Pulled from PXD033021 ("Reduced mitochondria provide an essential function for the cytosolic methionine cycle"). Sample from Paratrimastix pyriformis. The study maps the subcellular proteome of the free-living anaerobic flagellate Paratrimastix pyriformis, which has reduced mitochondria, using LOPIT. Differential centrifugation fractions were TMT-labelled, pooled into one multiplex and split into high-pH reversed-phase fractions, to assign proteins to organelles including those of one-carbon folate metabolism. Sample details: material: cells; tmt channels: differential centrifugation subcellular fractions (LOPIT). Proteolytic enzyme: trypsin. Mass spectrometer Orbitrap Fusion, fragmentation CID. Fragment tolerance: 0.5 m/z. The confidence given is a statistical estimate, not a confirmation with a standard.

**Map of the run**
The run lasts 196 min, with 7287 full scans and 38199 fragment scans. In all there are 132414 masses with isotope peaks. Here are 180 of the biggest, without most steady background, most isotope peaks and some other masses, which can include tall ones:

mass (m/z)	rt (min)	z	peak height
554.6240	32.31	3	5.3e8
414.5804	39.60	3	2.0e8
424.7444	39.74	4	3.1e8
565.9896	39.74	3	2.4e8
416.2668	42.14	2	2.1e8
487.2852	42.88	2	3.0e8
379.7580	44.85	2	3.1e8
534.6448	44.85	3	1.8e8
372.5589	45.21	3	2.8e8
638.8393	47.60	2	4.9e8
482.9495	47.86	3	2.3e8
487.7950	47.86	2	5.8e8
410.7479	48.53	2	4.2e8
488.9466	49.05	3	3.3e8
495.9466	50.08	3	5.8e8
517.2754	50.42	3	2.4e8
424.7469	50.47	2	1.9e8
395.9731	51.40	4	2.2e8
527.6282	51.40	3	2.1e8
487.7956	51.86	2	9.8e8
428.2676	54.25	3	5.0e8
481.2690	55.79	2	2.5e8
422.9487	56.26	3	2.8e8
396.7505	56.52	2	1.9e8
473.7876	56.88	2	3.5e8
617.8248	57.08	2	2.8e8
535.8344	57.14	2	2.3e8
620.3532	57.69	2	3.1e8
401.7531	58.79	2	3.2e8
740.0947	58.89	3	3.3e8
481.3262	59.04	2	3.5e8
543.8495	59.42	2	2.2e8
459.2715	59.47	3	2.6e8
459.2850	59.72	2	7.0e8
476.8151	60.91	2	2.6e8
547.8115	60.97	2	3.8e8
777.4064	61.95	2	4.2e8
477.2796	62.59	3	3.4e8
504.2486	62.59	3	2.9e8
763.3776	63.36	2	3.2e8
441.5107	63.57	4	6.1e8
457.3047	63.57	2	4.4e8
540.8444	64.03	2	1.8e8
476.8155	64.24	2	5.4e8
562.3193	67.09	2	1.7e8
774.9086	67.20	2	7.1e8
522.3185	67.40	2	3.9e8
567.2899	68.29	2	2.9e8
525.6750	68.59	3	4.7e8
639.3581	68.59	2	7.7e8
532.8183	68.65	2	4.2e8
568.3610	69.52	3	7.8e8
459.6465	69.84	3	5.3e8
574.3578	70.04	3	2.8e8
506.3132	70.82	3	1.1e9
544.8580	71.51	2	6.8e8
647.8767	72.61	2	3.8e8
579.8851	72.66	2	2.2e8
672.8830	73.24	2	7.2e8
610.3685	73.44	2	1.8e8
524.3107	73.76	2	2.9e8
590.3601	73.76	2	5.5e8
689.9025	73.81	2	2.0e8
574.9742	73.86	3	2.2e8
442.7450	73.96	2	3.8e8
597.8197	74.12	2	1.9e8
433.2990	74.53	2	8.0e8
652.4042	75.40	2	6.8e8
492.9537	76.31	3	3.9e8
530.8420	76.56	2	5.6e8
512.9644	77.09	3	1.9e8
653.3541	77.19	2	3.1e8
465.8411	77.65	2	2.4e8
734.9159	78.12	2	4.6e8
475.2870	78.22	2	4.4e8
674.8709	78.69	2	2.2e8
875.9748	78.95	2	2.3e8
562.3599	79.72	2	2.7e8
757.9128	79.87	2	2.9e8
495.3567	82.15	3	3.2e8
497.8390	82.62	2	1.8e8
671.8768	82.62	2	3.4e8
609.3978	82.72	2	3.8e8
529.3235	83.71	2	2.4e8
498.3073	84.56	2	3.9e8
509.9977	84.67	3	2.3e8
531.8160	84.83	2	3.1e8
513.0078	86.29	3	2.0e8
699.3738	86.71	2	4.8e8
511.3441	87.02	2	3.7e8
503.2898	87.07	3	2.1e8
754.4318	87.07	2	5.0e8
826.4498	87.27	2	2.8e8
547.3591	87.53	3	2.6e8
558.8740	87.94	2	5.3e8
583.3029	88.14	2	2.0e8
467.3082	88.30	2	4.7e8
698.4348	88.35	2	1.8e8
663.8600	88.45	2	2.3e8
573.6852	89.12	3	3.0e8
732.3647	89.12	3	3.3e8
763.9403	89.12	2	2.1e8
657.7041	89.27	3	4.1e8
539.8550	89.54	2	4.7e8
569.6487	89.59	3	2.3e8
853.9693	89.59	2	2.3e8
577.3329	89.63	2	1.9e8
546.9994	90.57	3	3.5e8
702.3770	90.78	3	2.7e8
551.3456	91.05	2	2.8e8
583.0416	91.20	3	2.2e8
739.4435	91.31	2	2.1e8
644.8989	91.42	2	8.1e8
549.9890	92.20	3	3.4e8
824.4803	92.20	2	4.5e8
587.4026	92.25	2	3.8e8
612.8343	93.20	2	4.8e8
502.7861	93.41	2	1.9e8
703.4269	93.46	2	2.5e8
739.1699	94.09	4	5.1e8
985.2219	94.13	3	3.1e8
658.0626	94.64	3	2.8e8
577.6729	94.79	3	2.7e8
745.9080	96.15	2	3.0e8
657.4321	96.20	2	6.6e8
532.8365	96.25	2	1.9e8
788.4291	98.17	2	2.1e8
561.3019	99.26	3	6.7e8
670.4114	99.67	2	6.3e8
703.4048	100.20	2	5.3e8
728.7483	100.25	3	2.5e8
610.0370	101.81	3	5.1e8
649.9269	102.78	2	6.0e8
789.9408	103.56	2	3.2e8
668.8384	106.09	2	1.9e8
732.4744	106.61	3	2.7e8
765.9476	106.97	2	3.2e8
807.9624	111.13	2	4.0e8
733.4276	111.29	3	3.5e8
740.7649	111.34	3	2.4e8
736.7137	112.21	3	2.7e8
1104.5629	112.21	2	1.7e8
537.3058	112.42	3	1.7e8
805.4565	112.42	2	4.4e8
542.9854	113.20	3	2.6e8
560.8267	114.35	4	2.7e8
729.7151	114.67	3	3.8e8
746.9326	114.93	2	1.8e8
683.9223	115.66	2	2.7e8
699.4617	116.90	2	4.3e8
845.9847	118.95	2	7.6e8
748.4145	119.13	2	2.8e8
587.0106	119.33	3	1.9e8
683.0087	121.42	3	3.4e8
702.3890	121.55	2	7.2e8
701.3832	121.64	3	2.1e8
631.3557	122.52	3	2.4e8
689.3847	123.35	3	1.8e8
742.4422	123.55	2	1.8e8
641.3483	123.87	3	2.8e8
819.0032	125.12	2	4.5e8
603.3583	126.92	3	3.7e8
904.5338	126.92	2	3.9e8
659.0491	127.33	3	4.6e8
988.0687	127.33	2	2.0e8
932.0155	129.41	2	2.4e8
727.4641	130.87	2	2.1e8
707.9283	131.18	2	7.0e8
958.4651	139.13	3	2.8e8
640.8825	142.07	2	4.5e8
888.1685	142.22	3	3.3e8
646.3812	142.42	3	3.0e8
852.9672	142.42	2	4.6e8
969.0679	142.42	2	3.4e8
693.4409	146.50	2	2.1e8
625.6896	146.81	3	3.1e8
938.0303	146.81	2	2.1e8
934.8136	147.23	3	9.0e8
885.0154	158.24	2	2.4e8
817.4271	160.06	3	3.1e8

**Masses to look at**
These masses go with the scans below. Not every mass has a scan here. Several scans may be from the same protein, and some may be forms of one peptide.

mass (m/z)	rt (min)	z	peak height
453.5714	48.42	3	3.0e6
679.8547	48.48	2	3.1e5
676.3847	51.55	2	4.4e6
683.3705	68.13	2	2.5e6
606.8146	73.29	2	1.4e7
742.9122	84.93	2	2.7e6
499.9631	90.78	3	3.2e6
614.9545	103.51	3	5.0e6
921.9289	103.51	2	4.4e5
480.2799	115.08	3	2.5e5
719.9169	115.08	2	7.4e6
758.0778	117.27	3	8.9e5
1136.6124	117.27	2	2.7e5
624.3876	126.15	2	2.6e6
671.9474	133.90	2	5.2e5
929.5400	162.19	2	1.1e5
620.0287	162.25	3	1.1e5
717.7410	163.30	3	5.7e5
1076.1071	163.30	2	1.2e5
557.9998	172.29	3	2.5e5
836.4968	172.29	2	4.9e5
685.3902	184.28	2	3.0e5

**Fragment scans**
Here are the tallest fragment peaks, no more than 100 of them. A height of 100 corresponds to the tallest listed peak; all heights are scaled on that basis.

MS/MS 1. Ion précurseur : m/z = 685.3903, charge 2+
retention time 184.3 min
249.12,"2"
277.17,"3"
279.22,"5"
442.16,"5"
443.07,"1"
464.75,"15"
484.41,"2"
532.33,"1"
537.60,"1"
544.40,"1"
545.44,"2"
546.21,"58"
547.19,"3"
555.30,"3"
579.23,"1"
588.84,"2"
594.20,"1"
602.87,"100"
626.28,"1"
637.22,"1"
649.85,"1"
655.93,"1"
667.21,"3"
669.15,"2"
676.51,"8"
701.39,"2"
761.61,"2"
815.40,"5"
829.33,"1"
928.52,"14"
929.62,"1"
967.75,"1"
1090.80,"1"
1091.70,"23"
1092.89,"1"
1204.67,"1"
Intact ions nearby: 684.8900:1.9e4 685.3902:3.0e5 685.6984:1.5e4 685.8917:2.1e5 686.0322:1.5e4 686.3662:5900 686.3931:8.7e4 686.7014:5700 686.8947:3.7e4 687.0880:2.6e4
Likeliest peptide: (+229.16)-GFGPLNIYLF (0.99)
From: Phytoene desaturase (PAPYR_2440, A0ABQ8UQD9)
Fragment assignments: 279.22 = y2, 442.16 = y3, 443.07 = y3+i, 555.30 = y4, 676.51 = precursor-H2O^2, 701.39 = b5, 815.40 = b6, 928.52 = b7, 929.62 = b7+i, 1091.70 = b8, 1092.89 = b8+i, 1204.67 = b9

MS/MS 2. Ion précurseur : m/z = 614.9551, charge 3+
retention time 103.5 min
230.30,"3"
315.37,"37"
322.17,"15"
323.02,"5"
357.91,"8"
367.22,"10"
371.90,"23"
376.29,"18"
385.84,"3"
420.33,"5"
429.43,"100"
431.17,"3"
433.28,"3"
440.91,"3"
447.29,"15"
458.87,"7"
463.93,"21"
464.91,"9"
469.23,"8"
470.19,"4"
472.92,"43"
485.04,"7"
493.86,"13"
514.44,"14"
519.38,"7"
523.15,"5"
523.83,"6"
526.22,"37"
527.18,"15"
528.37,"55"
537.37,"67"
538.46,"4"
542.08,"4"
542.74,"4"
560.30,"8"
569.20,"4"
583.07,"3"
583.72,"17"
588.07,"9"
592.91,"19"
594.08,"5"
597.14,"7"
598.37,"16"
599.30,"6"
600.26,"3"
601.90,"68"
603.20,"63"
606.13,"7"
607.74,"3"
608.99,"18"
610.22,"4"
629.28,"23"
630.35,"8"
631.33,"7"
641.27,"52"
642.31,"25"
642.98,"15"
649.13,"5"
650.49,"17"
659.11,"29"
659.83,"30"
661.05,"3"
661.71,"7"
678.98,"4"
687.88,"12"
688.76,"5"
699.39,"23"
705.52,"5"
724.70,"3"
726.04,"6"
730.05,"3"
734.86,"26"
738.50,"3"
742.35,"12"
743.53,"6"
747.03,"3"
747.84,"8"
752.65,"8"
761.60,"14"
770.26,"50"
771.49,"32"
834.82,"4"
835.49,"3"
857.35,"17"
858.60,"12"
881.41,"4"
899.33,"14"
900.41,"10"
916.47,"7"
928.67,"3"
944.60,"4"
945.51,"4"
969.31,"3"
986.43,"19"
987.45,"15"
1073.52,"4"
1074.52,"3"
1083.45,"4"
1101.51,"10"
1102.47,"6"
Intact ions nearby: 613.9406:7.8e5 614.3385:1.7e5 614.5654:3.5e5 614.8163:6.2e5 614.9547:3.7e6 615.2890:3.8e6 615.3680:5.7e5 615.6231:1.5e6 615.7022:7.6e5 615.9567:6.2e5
Likeliest peptide: (+229.16)-HFDLDSEEDGFFR (0.99)
From: Sec1-like protein (PAPYR_4710, A0ABQ8UJK4)
Fragment assignments: 315.37 = b3^2, 322.17 = y2, 367.22 = b1, 371.90 = b4^2, 429.43 = b5^2, 463.93 = b6-H2O^2, 469.23 = y3, 470.19 = y3+i, 472.92 = b6^2, 493.86 = y8^2, 526.22 = y4, 527.18 = y4+i, 528.37 = b7-H2O^2, 537.37 = b7^2, 592.91 = b8-H2O^2, 601.90 = b8^2, 607.74 = y10^2, 608.99 = precursor-H2O^3, 629.28 = b3, 630.35 = b3+i, 641.27 = y5, 642.31 = y5+i, 650.49 = b9-H2O^2, 659.11 = b9^2, 687.88 = b10^2, 742.35 = b4, 743.53 = b4+i, 761.60 = b11^2, 770.26 = y6, 834.82 = b12^2, 857.35 = b5, 899.33 = y7, 900.41 = y7+i, 986.43 = y8, 1073.52 = b7, 1074.52 = b7+i, 1101.51 = y9, 1102.47 = y9+i

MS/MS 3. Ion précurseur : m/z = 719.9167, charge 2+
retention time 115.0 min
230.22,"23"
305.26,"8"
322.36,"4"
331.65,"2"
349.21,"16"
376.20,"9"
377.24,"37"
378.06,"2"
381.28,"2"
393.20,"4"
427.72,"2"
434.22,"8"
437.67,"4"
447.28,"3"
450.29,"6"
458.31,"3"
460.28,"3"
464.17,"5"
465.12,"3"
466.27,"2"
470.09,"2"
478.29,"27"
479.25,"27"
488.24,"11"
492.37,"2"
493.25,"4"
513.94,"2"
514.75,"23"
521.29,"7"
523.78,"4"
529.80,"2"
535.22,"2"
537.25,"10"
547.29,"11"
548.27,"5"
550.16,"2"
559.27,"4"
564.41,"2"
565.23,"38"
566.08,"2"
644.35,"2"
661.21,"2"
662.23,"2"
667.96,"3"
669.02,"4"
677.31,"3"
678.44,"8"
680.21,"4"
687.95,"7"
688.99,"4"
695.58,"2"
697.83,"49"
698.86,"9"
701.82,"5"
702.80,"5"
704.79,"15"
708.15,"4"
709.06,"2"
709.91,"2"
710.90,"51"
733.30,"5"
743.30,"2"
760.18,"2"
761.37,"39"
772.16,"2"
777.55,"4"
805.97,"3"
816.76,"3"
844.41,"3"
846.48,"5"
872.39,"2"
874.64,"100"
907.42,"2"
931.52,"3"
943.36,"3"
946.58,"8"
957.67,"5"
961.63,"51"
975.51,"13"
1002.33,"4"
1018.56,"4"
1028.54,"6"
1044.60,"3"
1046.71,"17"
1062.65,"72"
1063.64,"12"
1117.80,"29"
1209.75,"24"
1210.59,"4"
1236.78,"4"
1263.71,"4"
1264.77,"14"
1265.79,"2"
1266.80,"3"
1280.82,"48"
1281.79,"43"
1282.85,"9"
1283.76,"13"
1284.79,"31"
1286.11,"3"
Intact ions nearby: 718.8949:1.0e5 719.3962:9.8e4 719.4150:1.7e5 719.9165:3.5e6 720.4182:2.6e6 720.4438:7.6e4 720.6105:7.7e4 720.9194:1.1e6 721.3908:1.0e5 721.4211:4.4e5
Likeliest peptide: (+229.16)-FTSPVITAAFR (0.99)
From: Phytoene desaturase (PAPYR_2440, A0ABQ8UQD9)
Fragment assignments: 305.26 = y2-NH3, 322.36 = y2, 349.21 = a1, 376.20 = y3-NH3, 377.24 = b1, 378.06 = b1+i, 393.20 = y3, 447.28 = y4-NH3, 450.29 = a2, 460.28 = b2-H2O, 464.17 = y4, 478.29 = b2, 537.25 = a3, 547.29 = b3-H2O or y5-H2O, 565.23 = y5 or b3, 678.44 = y6, 710.90 = precursor-H2O^2, 761.37 = b5, 777.55 = y7, 874.64 = y8, 957.67 = b7-H2O, 961.63 = y9, 975.51 = b7, 1028.54 = b8-H2O, 1044.60 = y10-H2O, 1046.71 = b8, 1062.65 = y10, 1063.64 = y10+i, 1117.80 = b9, 1236.78 = a10, 1264.77 = b10, 1265.79 = b10+i

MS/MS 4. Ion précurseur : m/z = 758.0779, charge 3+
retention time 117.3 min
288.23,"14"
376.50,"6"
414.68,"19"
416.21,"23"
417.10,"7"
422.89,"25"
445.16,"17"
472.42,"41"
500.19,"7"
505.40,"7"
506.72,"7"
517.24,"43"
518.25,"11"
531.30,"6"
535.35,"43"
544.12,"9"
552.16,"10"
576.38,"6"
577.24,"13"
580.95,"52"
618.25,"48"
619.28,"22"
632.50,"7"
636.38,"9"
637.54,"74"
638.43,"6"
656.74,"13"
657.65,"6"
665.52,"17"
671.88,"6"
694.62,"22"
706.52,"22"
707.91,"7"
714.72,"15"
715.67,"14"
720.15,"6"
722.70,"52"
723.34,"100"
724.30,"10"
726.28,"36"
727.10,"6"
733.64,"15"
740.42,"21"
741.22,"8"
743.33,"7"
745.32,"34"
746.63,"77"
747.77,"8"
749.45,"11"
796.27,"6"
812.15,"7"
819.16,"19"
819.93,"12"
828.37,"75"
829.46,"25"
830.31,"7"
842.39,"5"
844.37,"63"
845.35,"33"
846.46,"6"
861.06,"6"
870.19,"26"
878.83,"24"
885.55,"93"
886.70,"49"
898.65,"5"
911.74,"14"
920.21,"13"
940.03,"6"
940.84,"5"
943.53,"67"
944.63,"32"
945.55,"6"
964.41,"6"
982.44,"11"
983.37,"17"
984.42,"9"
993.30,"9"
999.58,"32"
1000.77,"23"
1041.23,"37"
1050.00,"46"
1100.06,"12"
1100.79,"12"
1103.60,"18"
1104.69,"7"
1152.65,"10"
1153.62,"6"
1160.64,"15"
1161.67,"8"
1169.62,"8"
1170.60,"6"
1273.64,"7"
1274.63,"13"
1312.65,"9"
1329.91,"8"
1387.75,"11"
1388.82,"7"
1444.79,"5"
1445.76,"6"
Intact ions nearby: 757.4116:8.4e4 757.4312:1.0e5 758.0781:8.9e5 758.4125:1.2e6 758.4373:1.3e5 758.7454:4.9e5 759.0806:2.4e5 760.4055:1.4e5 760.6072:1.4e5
Likeliest peptide: (+229.16)-EGDTIVVC(+57.02)GLNGPITTQIR (0.99)
From: Eukaryotic translation initiation factor 5B (PAPYR_201, A0ABQ8UV46)
Fragment assignments: 288.23 = y2, 414.68 = y7^2, 416.21 = y3 or b2, 422.89 = b6^2, 517.24 = y4, 518.25 = y4+i, 531.30 = b3, 576.38 = y11-H2O^2, 580.95 = b9^2, 618.25 = y5, 619.28 = y5+i, 637.54 = b10^2, 665.52 = y12^2, 694.62 = b11^2, 714.72 = y13^2, 723.34 = b12^2, 745.32 = b5, 819.16 = b14-H2O^2, 828.37 = y7, 829.46 = y7+i, 844.37 = b6, 845.35 = b6+i, 878.83 = b15^2, 885.55 = y8, 886.70 = y8+i, 920.21 = b16-H2O^2 or y17-H2O^2, 943.53 = b7, 944.63 = b7+i, 982.44 = y9-NH3, 993.30 = b17^2, 999.58 = y9, 1000.77 = y9+i, 1050.00 = b18^2, 1103.60 = b8, 1104.69 = b8+i, 1160.64 = b9, 1161.67 = b9+i, 1169.62 = y11, 1170.60 = y11+i, 1273.64 = b10, 1387.75 = b11, 1388.82 = b11+i, 1444.79 = b12

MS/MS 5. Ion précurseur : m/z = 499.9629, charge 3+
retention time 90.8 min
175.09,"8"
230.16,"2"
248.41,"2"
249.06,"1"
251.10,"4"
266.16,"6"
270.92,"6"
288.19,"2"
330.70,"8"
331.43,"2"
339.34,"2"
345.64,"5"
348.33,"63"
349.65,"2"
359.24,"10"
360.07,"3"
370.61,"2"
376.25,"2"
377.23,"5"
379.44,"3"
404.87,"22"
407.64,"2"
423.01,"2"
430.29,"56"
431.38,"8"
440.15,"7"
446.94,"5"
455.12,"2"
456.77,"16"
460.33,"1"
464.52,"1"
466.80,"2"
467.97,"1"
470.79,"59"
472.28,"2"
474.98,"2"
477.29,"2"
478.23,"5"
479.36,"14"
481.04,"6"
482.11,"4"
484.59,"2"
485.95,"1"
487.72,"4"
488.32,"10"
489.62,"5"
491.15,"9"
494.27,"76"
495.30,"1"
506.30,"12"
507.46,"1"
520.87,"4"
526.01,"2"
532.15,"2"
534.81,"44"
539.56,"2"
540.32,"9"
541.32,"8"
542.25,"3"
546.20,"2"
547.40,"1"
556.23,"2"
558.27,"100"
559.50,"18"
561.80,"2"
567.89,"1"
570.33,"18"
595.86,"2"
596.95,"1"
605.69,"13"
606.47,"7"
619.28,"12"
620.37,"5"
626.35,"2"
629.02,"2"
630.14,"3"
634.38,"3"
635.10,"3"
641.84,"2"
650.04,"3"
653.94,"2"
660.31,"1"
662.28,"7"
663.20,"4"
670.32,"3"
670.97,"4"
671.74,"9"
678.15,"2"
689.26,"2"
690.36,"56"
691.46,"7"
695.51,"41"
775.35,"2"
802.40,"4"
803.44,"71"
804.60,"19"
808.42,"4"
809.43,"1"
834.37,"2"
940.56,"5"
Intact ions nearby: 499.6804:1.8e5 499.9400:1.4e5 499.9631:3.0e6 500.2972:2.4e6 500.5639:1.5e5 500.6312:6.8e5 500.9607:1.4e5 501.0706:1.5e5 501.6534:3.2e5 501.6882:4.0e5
Likeliest peptide: (+229.16)-FELALHQAALR (0.99)
From: Sister chromatid cohesion protein PDS5 B-B (PAPYR_274, A0ABQ8UVB2)
Fragment assignments: 175.09 = y1, 288.19 = y2, 348.33 = y6^2, 359.24 = y3, 360.07 = y3+i, 377.23 = b1, 404.87 = y7^2, 430.29 = y4, 431.38 = y4+i, 470.79 = b6^2, 478.23 = a2, 488.32 = b2-H2O or y9-NH3^2, 494.27 = precursor-H2O^3, 506.30 = b2, 507.46 = b2+i, 534.81 = b7^2, 558.27 = y5, 570.33 = b8^2, 605.69 = b9^2, 619.28 = b3, 620.37 = b3+i, 690.36 = b4, 691.46 = b4+i, 695.51 = y6, 803.44 = b5, 804.60 = b5+i, 808.42 = y7, 809.43 = y7+i, 940.56 = b6

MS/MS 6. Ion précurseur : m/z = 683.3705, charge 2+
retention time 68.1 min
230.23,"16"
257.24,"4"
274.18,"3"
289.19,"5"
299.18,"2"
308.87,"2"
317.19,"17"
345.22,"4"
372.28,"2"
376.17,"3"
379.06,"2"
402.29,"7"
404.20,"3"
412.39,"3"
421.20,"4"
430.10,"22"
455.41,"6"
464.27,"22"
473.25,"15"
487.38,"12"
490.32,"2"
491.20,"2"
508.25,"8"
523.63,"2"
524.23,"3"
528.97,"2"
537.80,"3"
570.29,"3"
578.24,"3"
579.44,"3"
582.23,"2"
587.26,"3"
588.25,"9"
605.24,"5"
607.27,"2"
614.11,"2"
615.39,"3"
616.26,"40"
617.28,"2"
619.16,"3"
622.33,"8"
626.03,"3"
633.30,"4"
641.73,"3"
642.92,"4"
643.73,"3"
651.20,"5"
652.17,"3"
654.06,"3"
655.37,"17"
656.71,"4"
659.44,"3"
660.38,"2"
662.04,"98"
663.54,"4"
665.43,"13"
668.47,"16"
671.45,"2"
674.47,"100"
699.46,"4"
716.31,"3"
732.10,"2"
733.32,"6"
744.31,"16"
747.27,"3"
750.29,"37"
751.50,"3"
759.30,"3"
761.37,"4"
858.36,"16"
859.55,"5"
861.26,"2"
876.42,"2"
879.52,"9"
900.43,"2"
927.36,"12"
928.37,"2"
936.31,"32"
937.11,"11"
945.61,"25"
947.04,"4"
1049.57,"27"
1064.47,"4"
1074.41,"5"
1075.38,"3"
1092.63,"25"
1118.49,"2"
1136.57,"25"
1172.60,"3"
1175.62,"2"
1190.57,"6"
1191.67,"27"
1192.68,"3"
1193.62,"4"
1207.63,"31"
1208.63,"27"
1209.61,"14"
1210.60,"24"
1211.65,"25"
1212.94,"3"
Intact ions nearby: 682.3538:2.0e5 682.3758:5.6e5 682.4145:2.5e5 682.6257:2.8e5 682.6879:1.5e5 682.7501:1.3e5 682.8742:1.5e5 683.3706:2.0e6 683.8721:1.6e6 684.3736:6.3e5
Likeliest peptide: (+229.16)-SLGEQNSFVR (0.99)
From: Sec1-like protein (PAPYR_4710, A0ABQ8UJK4)
Fragment assignments: 274.18 = y2, 289.19 = a1, 317.19 = b1, 402.29 = a2, 404.20 = y3-NH3, 421.20 = y3, 430.10 = b2, 487.38 = b3, 508.25 = y4, 588.25 = a4, 605.24 = y5-NH3, 616.26 = b4, 617.28 = b4+i, 622.33 = y5, 674.47 = precursor-H2O^2, 733.32 = y6-NH3, 744.31 = b5, 750.29 = y6, 858.36 = b6, 859.55 = b6+i, 861.26 = y7-H2O, 879.52 = y7, 927.36 = b7-H2O, 936.31 = y8, 945.61 = b7, 1049.57 = y9, 1074.41 = b8-H2O, 1092.63 = b8, 1191.67 = b9, 1192.68 = b9+i

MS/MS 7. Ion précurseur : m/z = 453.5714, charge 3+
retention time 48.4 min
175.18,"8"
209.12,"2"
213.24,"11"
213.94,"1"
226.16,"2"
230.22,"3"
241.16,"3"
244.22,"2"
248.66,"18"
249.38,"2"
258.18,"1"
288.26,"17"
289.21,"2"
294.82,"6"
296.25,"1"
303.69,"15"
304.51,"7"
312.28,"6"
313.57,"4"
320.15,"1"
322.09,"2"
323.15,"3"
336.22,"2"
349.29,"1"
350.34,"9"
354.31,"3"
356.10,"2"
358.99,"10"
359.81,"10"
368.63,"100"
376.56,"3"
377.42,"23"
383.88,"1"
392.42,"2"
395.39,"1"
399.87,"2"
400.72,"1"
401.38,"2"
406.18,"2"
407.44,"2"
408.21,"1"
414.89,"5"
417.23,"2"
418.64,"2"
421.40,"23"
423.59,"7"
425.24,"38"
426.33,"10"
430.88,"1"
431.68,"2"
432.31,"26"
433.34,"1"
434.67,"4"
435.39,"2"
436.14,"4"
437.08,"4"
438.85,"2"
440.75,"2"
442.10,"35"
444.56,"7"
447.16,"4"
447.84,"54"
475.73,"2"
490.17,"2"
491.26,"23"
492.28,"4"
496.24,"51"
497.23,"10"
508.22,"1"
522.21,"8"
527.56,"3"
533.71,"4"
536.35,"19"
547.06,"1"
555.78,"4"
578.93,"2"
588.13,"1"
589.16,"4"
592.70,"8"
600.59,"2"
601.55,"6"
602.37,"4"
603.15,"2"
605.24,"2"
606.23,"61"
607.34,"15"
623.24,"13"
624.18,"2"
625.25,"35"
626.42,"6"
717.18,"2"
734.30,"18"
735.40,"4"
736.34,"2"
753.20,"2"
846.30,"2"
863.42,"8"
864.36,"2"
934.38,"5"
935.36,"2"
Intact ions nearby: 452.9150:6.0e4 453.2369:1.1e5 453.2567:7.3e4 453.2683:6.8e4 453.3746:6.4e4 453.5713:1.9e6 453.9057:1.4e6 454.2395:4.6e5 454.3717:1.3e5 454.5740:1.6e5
Likeliest peptide: (+229.16)-FNDQEAHIR (0.99)
From: Sister chromatid cohesion protein PDS5 B-B (PAPYR_274, A0ABQ8UVB2)
Fragment assignments: 175.18 = y1, 213.24 = y3^2, 248.66 = y4^2, 288.26 = y2, 377.42 = y6^2, 425.24 = y3, 426.33 = y3+i, 432.31 = b5^2, 434.67 = y7^2, 447.84 = precursor-H2O^3, 491.26 = b2, 492.28 = b2+i, 496.24 = y4, 497.23 = y4+i, 536.35 = b7^2, 592.70 = b8^2, 606.23 = b3, 607.34 = b3+i, 625.25 = y5, 626.42 = y5+i, 734.30 = b4, 863.42 = b5, 864.36 = b5+i, 934.38 = b6, 935.36 = b6+i

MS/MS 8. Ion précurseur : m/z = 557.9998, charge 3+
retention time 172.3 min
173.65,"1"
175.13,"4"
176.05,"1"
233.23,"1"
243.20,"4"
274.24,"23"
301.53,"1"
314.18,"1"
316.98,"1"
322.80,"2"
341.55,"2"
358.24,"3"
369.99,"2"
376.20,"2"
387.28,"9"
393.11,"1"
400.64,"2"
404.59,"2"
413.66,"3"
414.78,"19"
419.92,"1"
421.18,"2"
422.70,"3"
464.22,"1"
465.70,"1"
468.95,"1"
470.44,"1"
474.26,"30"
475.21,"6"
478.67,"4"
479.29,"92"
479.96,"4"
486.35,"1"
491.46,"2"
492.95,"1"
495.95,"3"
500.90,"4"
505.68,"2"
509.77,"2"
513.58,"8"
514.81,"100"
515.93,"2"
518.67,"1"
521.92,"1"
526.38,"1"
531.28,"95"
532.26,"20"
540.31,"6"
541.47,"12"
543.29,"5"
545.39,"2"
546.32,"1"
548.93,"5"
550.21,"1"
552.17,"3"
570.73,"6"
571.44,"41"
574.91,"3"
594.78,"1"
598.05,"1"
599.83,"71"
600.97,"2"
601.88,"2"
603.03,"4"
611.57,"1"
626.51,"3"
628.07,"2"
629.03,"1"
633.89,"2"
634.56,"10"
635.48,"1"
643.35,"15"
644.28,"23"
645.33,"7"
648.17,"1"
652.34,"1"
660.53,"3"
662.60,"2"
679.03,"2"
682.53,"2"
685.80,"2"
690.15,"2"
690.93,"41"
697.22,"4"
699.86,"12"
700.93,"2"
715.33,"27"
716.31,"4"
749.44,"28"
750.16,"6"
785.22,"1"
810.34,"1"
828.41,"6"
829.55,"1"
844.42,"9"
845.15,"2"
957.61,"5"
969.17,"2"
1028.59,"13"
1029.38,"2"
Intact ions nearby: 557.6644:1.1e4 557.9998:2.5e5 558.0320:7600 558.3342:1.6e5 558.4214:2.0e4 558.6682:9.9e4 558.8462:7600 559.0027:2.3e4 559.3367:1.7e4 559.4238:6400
Likeliest peptide: (+229.16)-AAETLLEAIGSLVR (0.99)
From: Sister chromatid cohesion protein PDS5 B-B (PAPYR_274, A0ABQ8UVB2)
Fragment assignments: 175.13 = y1, 274.24 = y2, 322.80 = y6^2, 387.28 = y3, 422.70 = y8^2, 474.26 = y4, 475.21 = y4+i, 479.29 = y9^2 or b7^2, 514.81 = b8^2, 531.28 = y5, 532.26 = y5+i, 571.44 = b9^2, 599.83 = b10^2, 634.56 = b11-H2O^2, 643.35 = b11^2, 644.28 = y6, 645.33 = y6+i, 690.93 = b12-H2O^2, 699.86 = b12^2, 715.33 = y7 or b5, 749.44 = b13^2, 828.41 = b6, 829.55 = b6+i, 844.42 = y8, 1028.59 = b8

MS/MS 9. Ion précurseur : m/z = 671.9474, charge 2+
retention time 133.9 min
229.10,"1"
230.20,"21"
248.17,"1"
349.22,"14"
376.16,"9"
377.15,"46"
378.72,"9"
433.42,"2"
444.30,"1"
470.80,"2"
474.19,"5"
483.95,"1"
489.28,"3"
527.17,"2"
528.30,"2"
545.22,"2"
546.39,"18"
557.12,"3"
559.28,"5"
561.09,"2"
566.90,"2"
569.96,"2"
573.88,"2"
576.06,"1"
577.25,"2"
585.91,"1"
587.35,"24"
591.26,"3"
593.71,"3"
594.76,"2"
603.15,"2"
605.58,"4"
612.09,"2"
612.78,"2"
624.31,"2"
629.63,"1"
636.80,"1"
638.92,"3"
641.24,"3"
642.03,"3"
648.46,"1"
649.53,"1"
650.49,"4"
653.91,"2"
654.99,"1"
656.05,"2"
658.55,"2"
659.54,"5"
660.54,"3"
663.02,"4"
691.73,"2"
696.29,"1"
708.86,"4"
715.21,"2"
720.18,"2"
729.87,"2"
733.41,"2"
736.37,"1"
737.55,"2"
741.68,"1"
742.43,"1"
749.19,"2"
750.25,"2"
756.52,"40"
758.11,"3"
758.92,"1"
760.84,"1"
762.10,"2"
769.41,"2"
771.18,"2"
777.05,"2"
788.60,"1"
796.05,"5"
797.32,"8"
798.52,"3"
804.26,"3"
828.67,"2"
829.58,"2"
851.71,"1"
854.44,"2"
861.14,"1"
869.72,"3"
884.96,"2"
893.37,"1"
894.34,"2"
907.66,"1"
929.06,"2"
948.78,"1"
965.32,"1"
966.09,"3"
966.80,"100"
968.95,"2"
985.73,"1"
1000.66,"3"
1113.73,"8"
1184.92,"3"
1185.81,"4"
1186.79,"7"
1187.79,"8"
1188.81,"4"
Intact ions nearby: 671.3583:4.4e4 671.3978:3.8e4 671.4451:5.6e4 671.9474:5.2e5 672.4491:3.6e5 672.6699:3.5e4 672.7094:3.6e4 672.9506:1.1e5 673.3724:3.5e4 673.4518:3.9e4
Likeliest peptide: (+229.16)-FPLPIGLK(+229.16) (0.99)
From: 3'-5' exonuclease (PAPYR_5928, A0ABQ8ULK4)
Fragment assignments: 349.22 = a1, 376.16 = y1, 377.15 = b1, 378.72 = y5^2, 474.19 = b2, 489.28 = y2, 528.30 = y3-H2O, 546.39 = y3, 559.28 = a3, 587.35 = b3, 659.54 = y4, 660.54 = y4+i, 663.02 = precursor-H2O^2, 756.52 = y5, 797.32 = b5, 798.52 = b5+i, 854.44 = b6, 869.72 = y6, 966.80 = y7

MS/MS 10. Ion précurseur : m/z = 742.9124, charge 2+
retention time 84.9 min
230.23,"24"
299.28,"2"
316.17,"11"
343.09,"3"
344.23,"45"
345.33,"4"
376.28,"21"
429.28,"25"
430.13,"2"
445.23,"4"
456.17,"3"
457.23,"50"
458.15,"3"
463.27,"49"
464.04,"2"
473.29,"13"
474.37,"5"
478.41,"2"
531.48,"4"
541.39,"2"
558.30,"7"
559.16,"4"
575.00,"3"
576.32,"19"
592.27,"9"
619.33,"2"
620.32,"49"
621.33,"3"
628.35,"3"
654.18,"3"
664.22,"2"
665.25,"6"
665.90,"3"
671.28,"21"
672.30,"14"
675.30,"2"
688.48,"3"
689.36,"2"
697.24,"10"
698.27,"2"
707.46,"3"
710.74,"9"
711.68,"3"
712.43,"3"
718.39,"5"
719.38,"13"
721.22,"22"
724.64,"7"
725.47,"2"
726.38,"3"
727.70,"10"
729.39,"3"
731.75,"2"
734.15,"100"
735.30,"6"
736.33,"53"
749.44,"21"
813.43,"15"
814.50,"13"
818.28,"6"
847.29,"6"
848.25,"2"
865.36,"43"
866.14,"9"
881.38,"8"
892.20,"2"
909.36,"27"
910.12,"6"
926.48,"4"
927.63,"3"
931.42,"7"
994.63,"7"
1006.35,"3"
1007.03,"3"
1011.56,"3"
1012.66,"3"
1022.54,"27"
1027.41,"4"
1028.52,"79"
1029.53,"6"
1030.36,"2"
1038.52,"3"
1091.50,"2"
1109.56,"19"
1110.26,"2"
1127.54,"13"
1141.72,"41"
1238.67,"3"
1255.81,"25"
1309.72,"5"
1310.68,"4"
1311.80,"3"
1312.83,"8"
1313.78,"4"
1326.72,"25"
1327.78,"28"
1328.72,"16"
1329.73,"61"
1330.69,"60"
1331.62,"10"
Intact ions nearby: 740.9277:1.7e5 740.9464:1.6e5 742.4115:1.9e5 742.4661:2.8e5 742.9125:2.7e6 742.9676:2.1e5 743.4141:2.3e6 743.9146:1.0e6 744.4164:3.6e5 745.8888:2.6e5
Likeliest peptide: (+229.16)-NLYEC(+57.02)ISK(+229.16) (0.99)
From: Sister chromatid cohesion protein PDS5 B-B (PAPYR_274, A0ABQ8UVB2)
Fragment assignments: 316.17 = a1, 344.23 = b1, 376.28 = y1, 429.28 = a2, 445.23 = y2-H2O, 457.23 = b2, 458.15 = b2+i, 463.27 = y2, 558.30 = y3-H2O, 576.32 = y3, 592.27 = a3, 620.32 = b3, 621.33 = b3+i, 718.39 = y4-H2O, 719.38 = y4-NH3, 734.15 = precursor-H2O^2, 736.33 = y4, 749.44 = b4, 865.36 = y5, 881.38 = a5, 909.36 = b5, 1011.56 = y6-NH3, 1022.54 = b6, 1028.52 = y6, 1029.53 = y6+i, 1091.50 = b7-H2O, 1109.56 = b7, 1141.72 = y7

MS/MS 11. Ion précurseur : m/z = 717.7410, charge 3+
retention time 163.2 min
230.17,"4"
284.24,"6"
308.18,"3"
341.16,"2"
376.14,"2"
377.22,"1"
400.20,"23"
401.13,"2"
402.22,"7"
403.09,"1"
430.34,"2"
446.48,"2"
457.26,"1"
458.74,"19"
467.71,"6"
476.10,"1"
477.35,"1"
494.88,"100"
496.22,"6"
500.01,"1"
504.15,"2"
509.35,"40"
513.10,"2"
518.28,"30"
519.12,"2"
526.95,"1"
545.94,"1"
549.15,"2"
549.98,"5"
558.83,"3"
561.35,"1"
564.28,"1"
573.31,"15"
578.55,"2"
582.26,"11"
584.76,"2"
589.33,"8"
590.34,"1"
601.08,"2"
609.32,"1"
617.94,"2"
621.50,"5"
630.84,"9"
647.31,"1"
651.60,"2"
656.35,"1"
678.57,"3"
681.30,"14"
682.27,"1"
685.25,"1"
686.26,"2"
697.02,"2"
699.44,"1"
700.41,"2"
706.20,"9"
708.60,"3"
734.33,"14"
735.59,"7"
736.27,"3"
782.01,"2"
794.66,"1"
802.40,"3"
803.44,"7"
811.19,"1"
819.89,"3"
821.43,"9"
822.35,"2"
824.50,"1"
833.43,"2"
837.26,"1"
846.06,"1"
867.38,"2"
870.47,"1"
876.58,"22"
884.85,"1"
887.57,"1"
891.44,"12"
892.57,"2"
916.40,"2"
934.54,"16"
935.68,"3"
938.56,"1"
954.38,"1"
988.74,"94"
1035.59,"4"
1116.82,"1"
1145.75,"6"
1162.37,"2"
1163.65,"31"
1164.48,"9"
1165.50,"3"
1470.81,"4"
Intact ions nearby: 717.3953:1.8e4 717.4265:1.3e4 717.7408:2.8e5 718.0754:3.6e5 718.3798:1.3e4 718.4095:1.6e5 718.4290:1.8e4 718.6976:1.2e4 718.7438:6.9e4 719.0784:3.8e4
Likeliest peptide: (+229.16)-DIYISLTQPPLPAIPFH (0.99)
From: EXPERA domain-containing protein (PAPYR_5629, A0ABQ8UPM5)
Fragment assignments: 400.20 = y3, 401.13 = y3+i, 494.88 = y9^2, 518.28 = b7^2, 558.83 = y10^2, 573.31 = b8-H2O^2, 582.26 = b8^2, 621.50 = b3, 630.84 = b9^2, 681.30 = y6, 682.27 = y6+i, 734.33 = b4, 736.27 = b11^2, 803.44 = b5-H2O, 819.89 = b13^2, 821.43 = b5, 822.35 = b5+i, 876.58 = b14^2, 891.44 = y8, 892.57 = y8+i, 934.54 = b6, 935.68 = b6+i, 988.74 = y9, 1035.59 = b7, 1145.75 = b8-H2O, 1163.65 = b8, 1164.48 = b8+i, 1470.81 = b11

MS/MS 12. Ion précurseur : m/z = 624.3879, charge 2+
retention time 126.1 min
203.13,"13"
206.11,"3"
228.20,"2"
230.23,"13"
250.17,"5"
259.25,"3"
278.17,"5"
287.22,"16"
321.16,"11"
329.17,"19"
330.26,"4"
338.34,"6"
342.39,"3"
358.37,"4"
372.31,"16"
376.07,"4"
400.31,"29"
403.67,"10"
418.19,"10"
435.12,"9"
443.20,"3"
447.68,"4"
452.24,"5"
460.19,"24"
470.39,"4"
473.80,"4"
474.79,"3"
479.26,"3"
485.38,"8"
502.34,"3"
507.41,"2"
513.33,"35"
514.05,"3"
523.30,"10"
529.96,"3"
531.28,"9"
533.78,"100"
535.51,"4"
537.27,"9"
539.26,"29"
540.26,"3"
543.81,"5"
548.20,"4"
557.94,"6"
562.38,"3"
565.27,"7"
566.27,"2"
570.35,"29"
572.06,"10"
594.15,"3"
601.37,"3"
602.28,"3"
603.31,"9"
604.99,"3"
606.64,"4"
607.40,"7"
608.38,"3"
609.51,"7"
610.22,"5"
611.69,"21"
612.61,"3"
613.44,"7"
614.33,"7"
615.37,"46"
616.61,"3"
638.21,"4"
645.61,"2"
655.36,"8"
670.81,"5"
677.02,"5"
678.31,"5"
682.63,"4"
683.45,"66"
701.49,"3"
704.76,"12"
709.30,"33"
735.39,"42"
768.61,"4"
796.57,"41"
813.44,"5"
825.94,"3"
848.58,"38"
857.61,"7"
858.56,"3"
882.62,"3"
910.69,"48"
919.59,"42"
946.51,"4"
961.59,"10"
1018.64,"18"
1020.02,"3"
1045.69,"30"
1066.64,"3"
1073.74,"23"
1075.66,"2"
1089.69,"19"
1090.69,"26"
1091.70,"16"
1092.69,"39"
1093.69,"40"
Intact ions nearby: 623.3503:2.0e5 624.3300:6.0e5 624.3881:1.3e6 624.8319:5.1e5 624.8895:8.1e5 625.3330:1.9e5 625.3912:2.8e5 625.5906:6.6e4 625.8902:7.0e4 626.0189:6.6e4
Likeliest peptide: (+229.16)-GLLGLLNYR (0.99)
From: Sister chromatid cohesion protein PDS5 B-B (PAPYR_274, A0ABQ8UVB2)
Fragment assignments: 259.25 = a1, 287.22 = b1, 321.16 = y2-NH3, 338.34 = y2, 372.31 = a2, 400.31 = b2, 435.12 = y3-NH3, 452.24 = y3, 485.38 = a3, 513.33 = b3, 565.27 = y4, 566.27 = y4+i, 570.35 = b4, 615.37 = precursor-H2O^2, 678.31 = y5, 683.45 = b5, 735.39 = y6, 768.61 = a6, 796.57 = b6, 848.58 = y7, 882.62 = a7, 910.69 = b7, 961.59 = y8, 1073.74 = b8

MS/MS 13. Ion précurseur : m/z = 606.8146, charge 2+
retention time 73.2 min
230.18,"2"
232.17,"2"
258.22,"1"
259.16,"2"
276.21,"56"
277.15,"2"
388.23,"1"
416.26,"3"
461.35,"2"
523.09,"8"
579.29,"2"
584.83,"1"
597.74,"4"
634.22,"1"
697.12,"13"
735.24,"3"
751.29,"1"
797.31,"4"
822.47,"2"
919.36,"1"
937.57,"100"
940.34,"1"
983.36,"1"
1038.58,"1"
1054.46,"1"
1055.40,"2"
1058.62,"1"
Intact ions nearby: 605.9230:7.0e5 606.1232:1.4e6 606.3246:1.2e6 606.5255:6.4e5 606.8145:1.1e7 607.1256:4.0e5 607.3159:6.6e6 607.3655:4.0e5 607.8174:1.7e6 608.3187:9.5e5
Likeliest peptide: (+229.16)-WYGVSDTR (0.99)
From: EXPERA domain-containing protein (PAPYR_5629, A0ABQ8UPM5)
Fragment assignments: 259.16 = y2-NH3, 276.21 = y2, 416.26 = b1, 597.74 = precursor-H2O^2, 735.24 = b4, 797.31 = y7, 822.47 = b5, 937.57 = b6

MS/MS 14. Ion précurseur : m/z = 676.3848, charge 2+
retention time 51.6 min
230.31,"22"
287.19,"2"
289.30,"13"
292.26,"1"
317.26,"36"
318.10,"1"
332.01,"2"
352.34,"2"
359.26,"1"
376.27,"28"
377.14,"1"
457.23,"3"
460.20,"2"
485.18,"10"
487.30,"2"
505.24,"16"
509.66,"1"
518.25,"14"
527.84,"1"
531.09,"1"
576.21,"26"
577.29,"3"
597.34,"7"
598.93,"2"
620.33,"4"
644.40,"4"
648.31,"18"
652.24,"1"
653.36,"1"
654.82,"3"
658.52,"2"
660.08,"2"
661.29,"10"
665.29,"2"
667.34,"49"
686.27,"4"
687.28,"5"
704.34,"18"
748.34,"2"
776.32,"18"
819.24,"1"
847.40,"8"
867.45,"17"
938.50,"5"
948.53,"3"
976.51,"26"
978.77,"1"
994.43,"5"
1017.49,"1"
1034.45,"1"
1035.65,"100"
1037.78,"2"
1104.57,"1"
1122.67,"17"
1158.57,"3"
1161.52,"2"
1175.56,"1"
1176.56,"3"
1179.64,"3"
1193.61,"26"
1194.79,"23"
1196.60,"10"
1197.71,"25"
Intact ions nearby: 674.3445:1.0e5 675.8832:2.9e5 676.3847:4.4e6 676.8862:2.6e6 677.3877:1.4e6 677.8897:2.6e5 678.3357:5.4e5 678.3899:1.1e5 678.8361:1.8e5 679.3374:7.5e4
Likeliest peptide: (+229.16)-SPAYQAEK(+229.16) (0.99)
From: Phytoene desaturase (PAPYR_2440, A0ABQ8UQD9)
Fragment assignments: 289.30 = a1, 317.26 = b1, 376.27 = y1, 377.14 = y1+i, 457.23 = a3, 485.18 = b3, 487.30 = y2-H2O, 505.24 = y2, 518.25 = y7^2, 576.21 = y3, 577.29 = y3+i, 620.33 = a4, 648.31 = b4, 667.34 = precursor-H2O^2, 686.27 = y4-H2O, 687.28 = y4-NH3, 704.34 = y4, 748.34 = a5, 776.32 = b5, 847.40 = b6, 867.45 = y5, 938.50 = y6, 948.53 = a7, 976.51 = b7, 1035.65 = y7

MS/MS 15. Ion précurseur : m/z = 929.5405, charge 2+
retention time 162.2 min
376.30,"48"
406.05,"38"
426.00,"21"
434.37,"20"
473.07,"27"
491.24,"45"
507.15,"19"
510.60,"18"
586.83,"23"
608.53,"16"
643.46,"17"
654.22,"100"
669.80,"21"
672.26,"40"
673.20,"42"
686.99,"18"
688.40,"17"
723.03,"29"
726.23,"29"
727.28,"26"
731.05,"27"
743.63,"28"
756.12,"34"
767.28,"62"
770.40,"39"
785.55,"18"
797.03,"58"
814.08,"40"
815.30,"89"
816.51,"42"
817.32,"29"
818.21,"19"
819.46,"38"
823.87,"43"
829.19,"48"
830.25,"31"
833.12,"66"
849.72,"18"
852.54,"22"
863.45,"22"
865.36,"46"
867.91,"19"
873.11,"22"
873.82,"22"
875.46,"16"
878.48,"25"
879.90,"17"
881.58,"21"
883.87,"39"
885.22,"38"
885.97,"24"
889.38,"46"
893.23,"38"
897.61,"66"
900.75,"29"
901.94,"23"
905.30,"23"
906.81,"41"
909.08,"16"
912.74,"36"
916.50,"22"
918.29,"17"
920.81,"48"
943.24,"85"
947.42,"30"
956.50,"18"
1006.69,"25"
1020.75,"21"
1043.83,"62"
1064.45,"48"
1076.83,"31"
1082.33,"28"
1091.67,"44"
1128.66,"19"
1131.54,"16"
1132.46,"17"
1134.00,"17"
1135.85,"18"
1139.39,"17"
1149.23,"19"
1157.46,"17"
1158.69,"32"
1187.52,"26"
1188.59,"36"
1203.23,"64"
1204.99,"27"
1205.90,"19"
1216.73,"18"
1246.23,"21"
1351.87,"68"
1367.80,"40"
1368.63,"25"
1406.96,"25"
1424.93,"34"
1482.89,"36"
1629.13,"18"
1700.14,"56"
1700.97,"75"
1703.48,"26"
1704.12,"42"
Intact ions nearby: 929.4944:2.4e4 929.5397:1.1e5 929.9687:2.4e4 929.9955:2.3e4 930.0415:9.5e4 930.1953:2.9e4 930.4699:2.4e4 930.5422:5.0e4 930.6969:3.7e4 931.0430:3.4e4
Compared with scan 1, the neutral mass is about 488.30 Da heavier. Recurring here: scan 1's b6 and b8. Moved by the same mass: scan 1's y2 to 767.28 (y4 here), y4 to 1043.83 (y6 here).
Likeliest peptide: (+229.16)-GFGPLNIYLFMK(+229.16) (0.99)
From: Phytoene desaturase (PAPYR_2440, A0ABQ8UQD9)
Fragment assignments: 376.30 = y1, 434.37 = b2, 491.24 = b3, 507.15 = y2, 654.22 = y3, 767.28 = y4, 815.30 = b6, 920.81 = precursor-H2O^2, 1043.83 = y6, 1091.67 = b8, 1157.46 = y7, 1351.87 = b10, 1367.80 = y9, 1368.63 = y9+i, 1424.93 = y10, 1482.89 = b11

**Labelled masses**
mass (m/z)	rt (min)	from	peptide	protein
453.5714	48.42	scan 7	(+229.16)-FNDQEAHIR	Sister chromatid cohesion protein PDS5 B-B (A0ABQ8UVB2)
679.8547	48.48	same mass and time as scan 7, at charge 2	(+229.16)-FNDQEAHIR	Sister chromatid cohesion protein PDS5 B-B (A0ABQ8UVB2)
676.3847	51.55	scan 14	(+229.16)-SPAYQAEK(+229.16)	Phytoene desaturase (A0ABQ8UQD9)
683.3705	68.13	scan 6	(+229.16)-SLGEQNSFVR	Sec1-like protein (A0ABQ8UJK4)
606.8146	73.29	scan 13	(+229.16)-WYGVSDTR	EXPERA domain-containing protein (A0ABQ8UPM5)
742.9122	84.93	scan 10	(+229.16)-NLYEC(+57.02)ISK(+229.16)	Sister chromatid cohesion protein PDS5 B-B (A0ABQ8UVB2)
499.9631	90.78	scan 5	(+229.16)-FELALHQAALR	Sister chromatid cohesion protein PDS5 B-B (A0ABQ8UVB2)
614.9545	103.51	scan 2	(+229.16)-HFDLDSEEDGFFR	Sec1-like protein (A0ABQ8UJK4)
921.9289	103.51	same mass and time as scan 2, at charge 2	(+229.16)-HFDLDSEEDGFFR	Sec1-like protein (A0ABQ8UJK4)
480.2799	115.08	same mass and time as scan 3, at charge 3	(+229.16)-FTSPVITAAFR	Phytoene desaturase (A0ABQ8UQD9)
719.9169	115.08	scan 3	(+229.16)-FTSPVITAAFR	Phytoene desaturase (A0ABQ8UQD9)
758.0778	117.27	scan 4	(+229.16)-EGDTIVVC(+57.02)GLNGPITTQIR	Eukaryotic translation initiation factor 5B (A0ABQ8UV46)
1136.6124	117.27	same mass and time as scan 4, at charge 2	(+229.16)-EGDTIVVC(+57.02)GLNGPITTQIR	Eukaryotic translation initiation factor 5B (A0ABQ8UV46)
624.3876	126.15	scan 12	(+229.16)-GLLGLLNYR	Sister chromatid cohesion protein PDS5 B-B (A0ABQ8UVB2)
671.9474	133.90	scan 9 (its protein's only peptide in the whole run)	(+229.16)-FPLPIGLK(+229.16)	3'-5' exonuclease (A0ABQ8ULK4) (rests on one peptide)
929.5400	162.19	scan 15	(+229.16)-GFGPLNIYLFMK(+229.16)	Phytoene desaturase (A0ABQ8UQD9)
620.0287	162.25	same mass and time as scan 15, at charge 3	(+229.16)-GFGPLNIYLFMK(+229.16)	Phytoene desaturase (A0ABQ8UQD9)
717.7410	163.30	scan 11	(+229.16)-DIYISLTQPPLPAIPFH	EXPERA domain-containing protein (A0ABQ8UPM5)
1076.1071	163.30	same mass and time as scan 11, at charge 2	(+229.16)-DIYISLTQPPLPAIPFH	EXPERA domain-containing protein (A0ABQ8UPM5)
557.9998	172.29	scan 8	(+229.16)-AAETLLEAIGSLVR	Sister chromatid cohesion protein PDS5 B-B (A0ABQ8UVB2)
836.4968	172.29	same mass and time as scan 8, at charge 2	(+229.16)-AAETLLEAIGSLVR	Sister chromatid cohesion protein PDS5 B-B (A0ABQ8UVB2)
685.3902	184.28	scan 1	(+229.16)-GFGPLNIYLF	Phytoene desaturase (A0ABQ8UQD9)

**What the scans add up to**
- Scans 1, 3, 14 and 15: 4 peptides of Phytoene desaturase (PAPYR_2440, A0ABQ8UQD9). These scans cover residues 174-185, 198-208 and 448-455 of its 611 residues.
- Scans 2 and 6: 2 peptides of Sec1-like protein (PAPYR_4710, A0ABQ8UJK4). These scans cover residues 630-639 and 830-842 of its 1206 residues.
- Scans 5, 7, 8, 10 and 12: 5 peptides of Sister chromatid cohesion protein PDS5 B-B (PAPYR_274, A0ABQ8UVB2). These scans cover residues 50-57, 349-357, 785-798 and 1092-1111 of its 1947 residues.
- Scans 11 and 13: 2 peptides of EXPERA domain-containing protein (PAPYR_5629, A0ABQ8UPM5). These scans cover residues 46-62 and 164-171 of its 297 residues.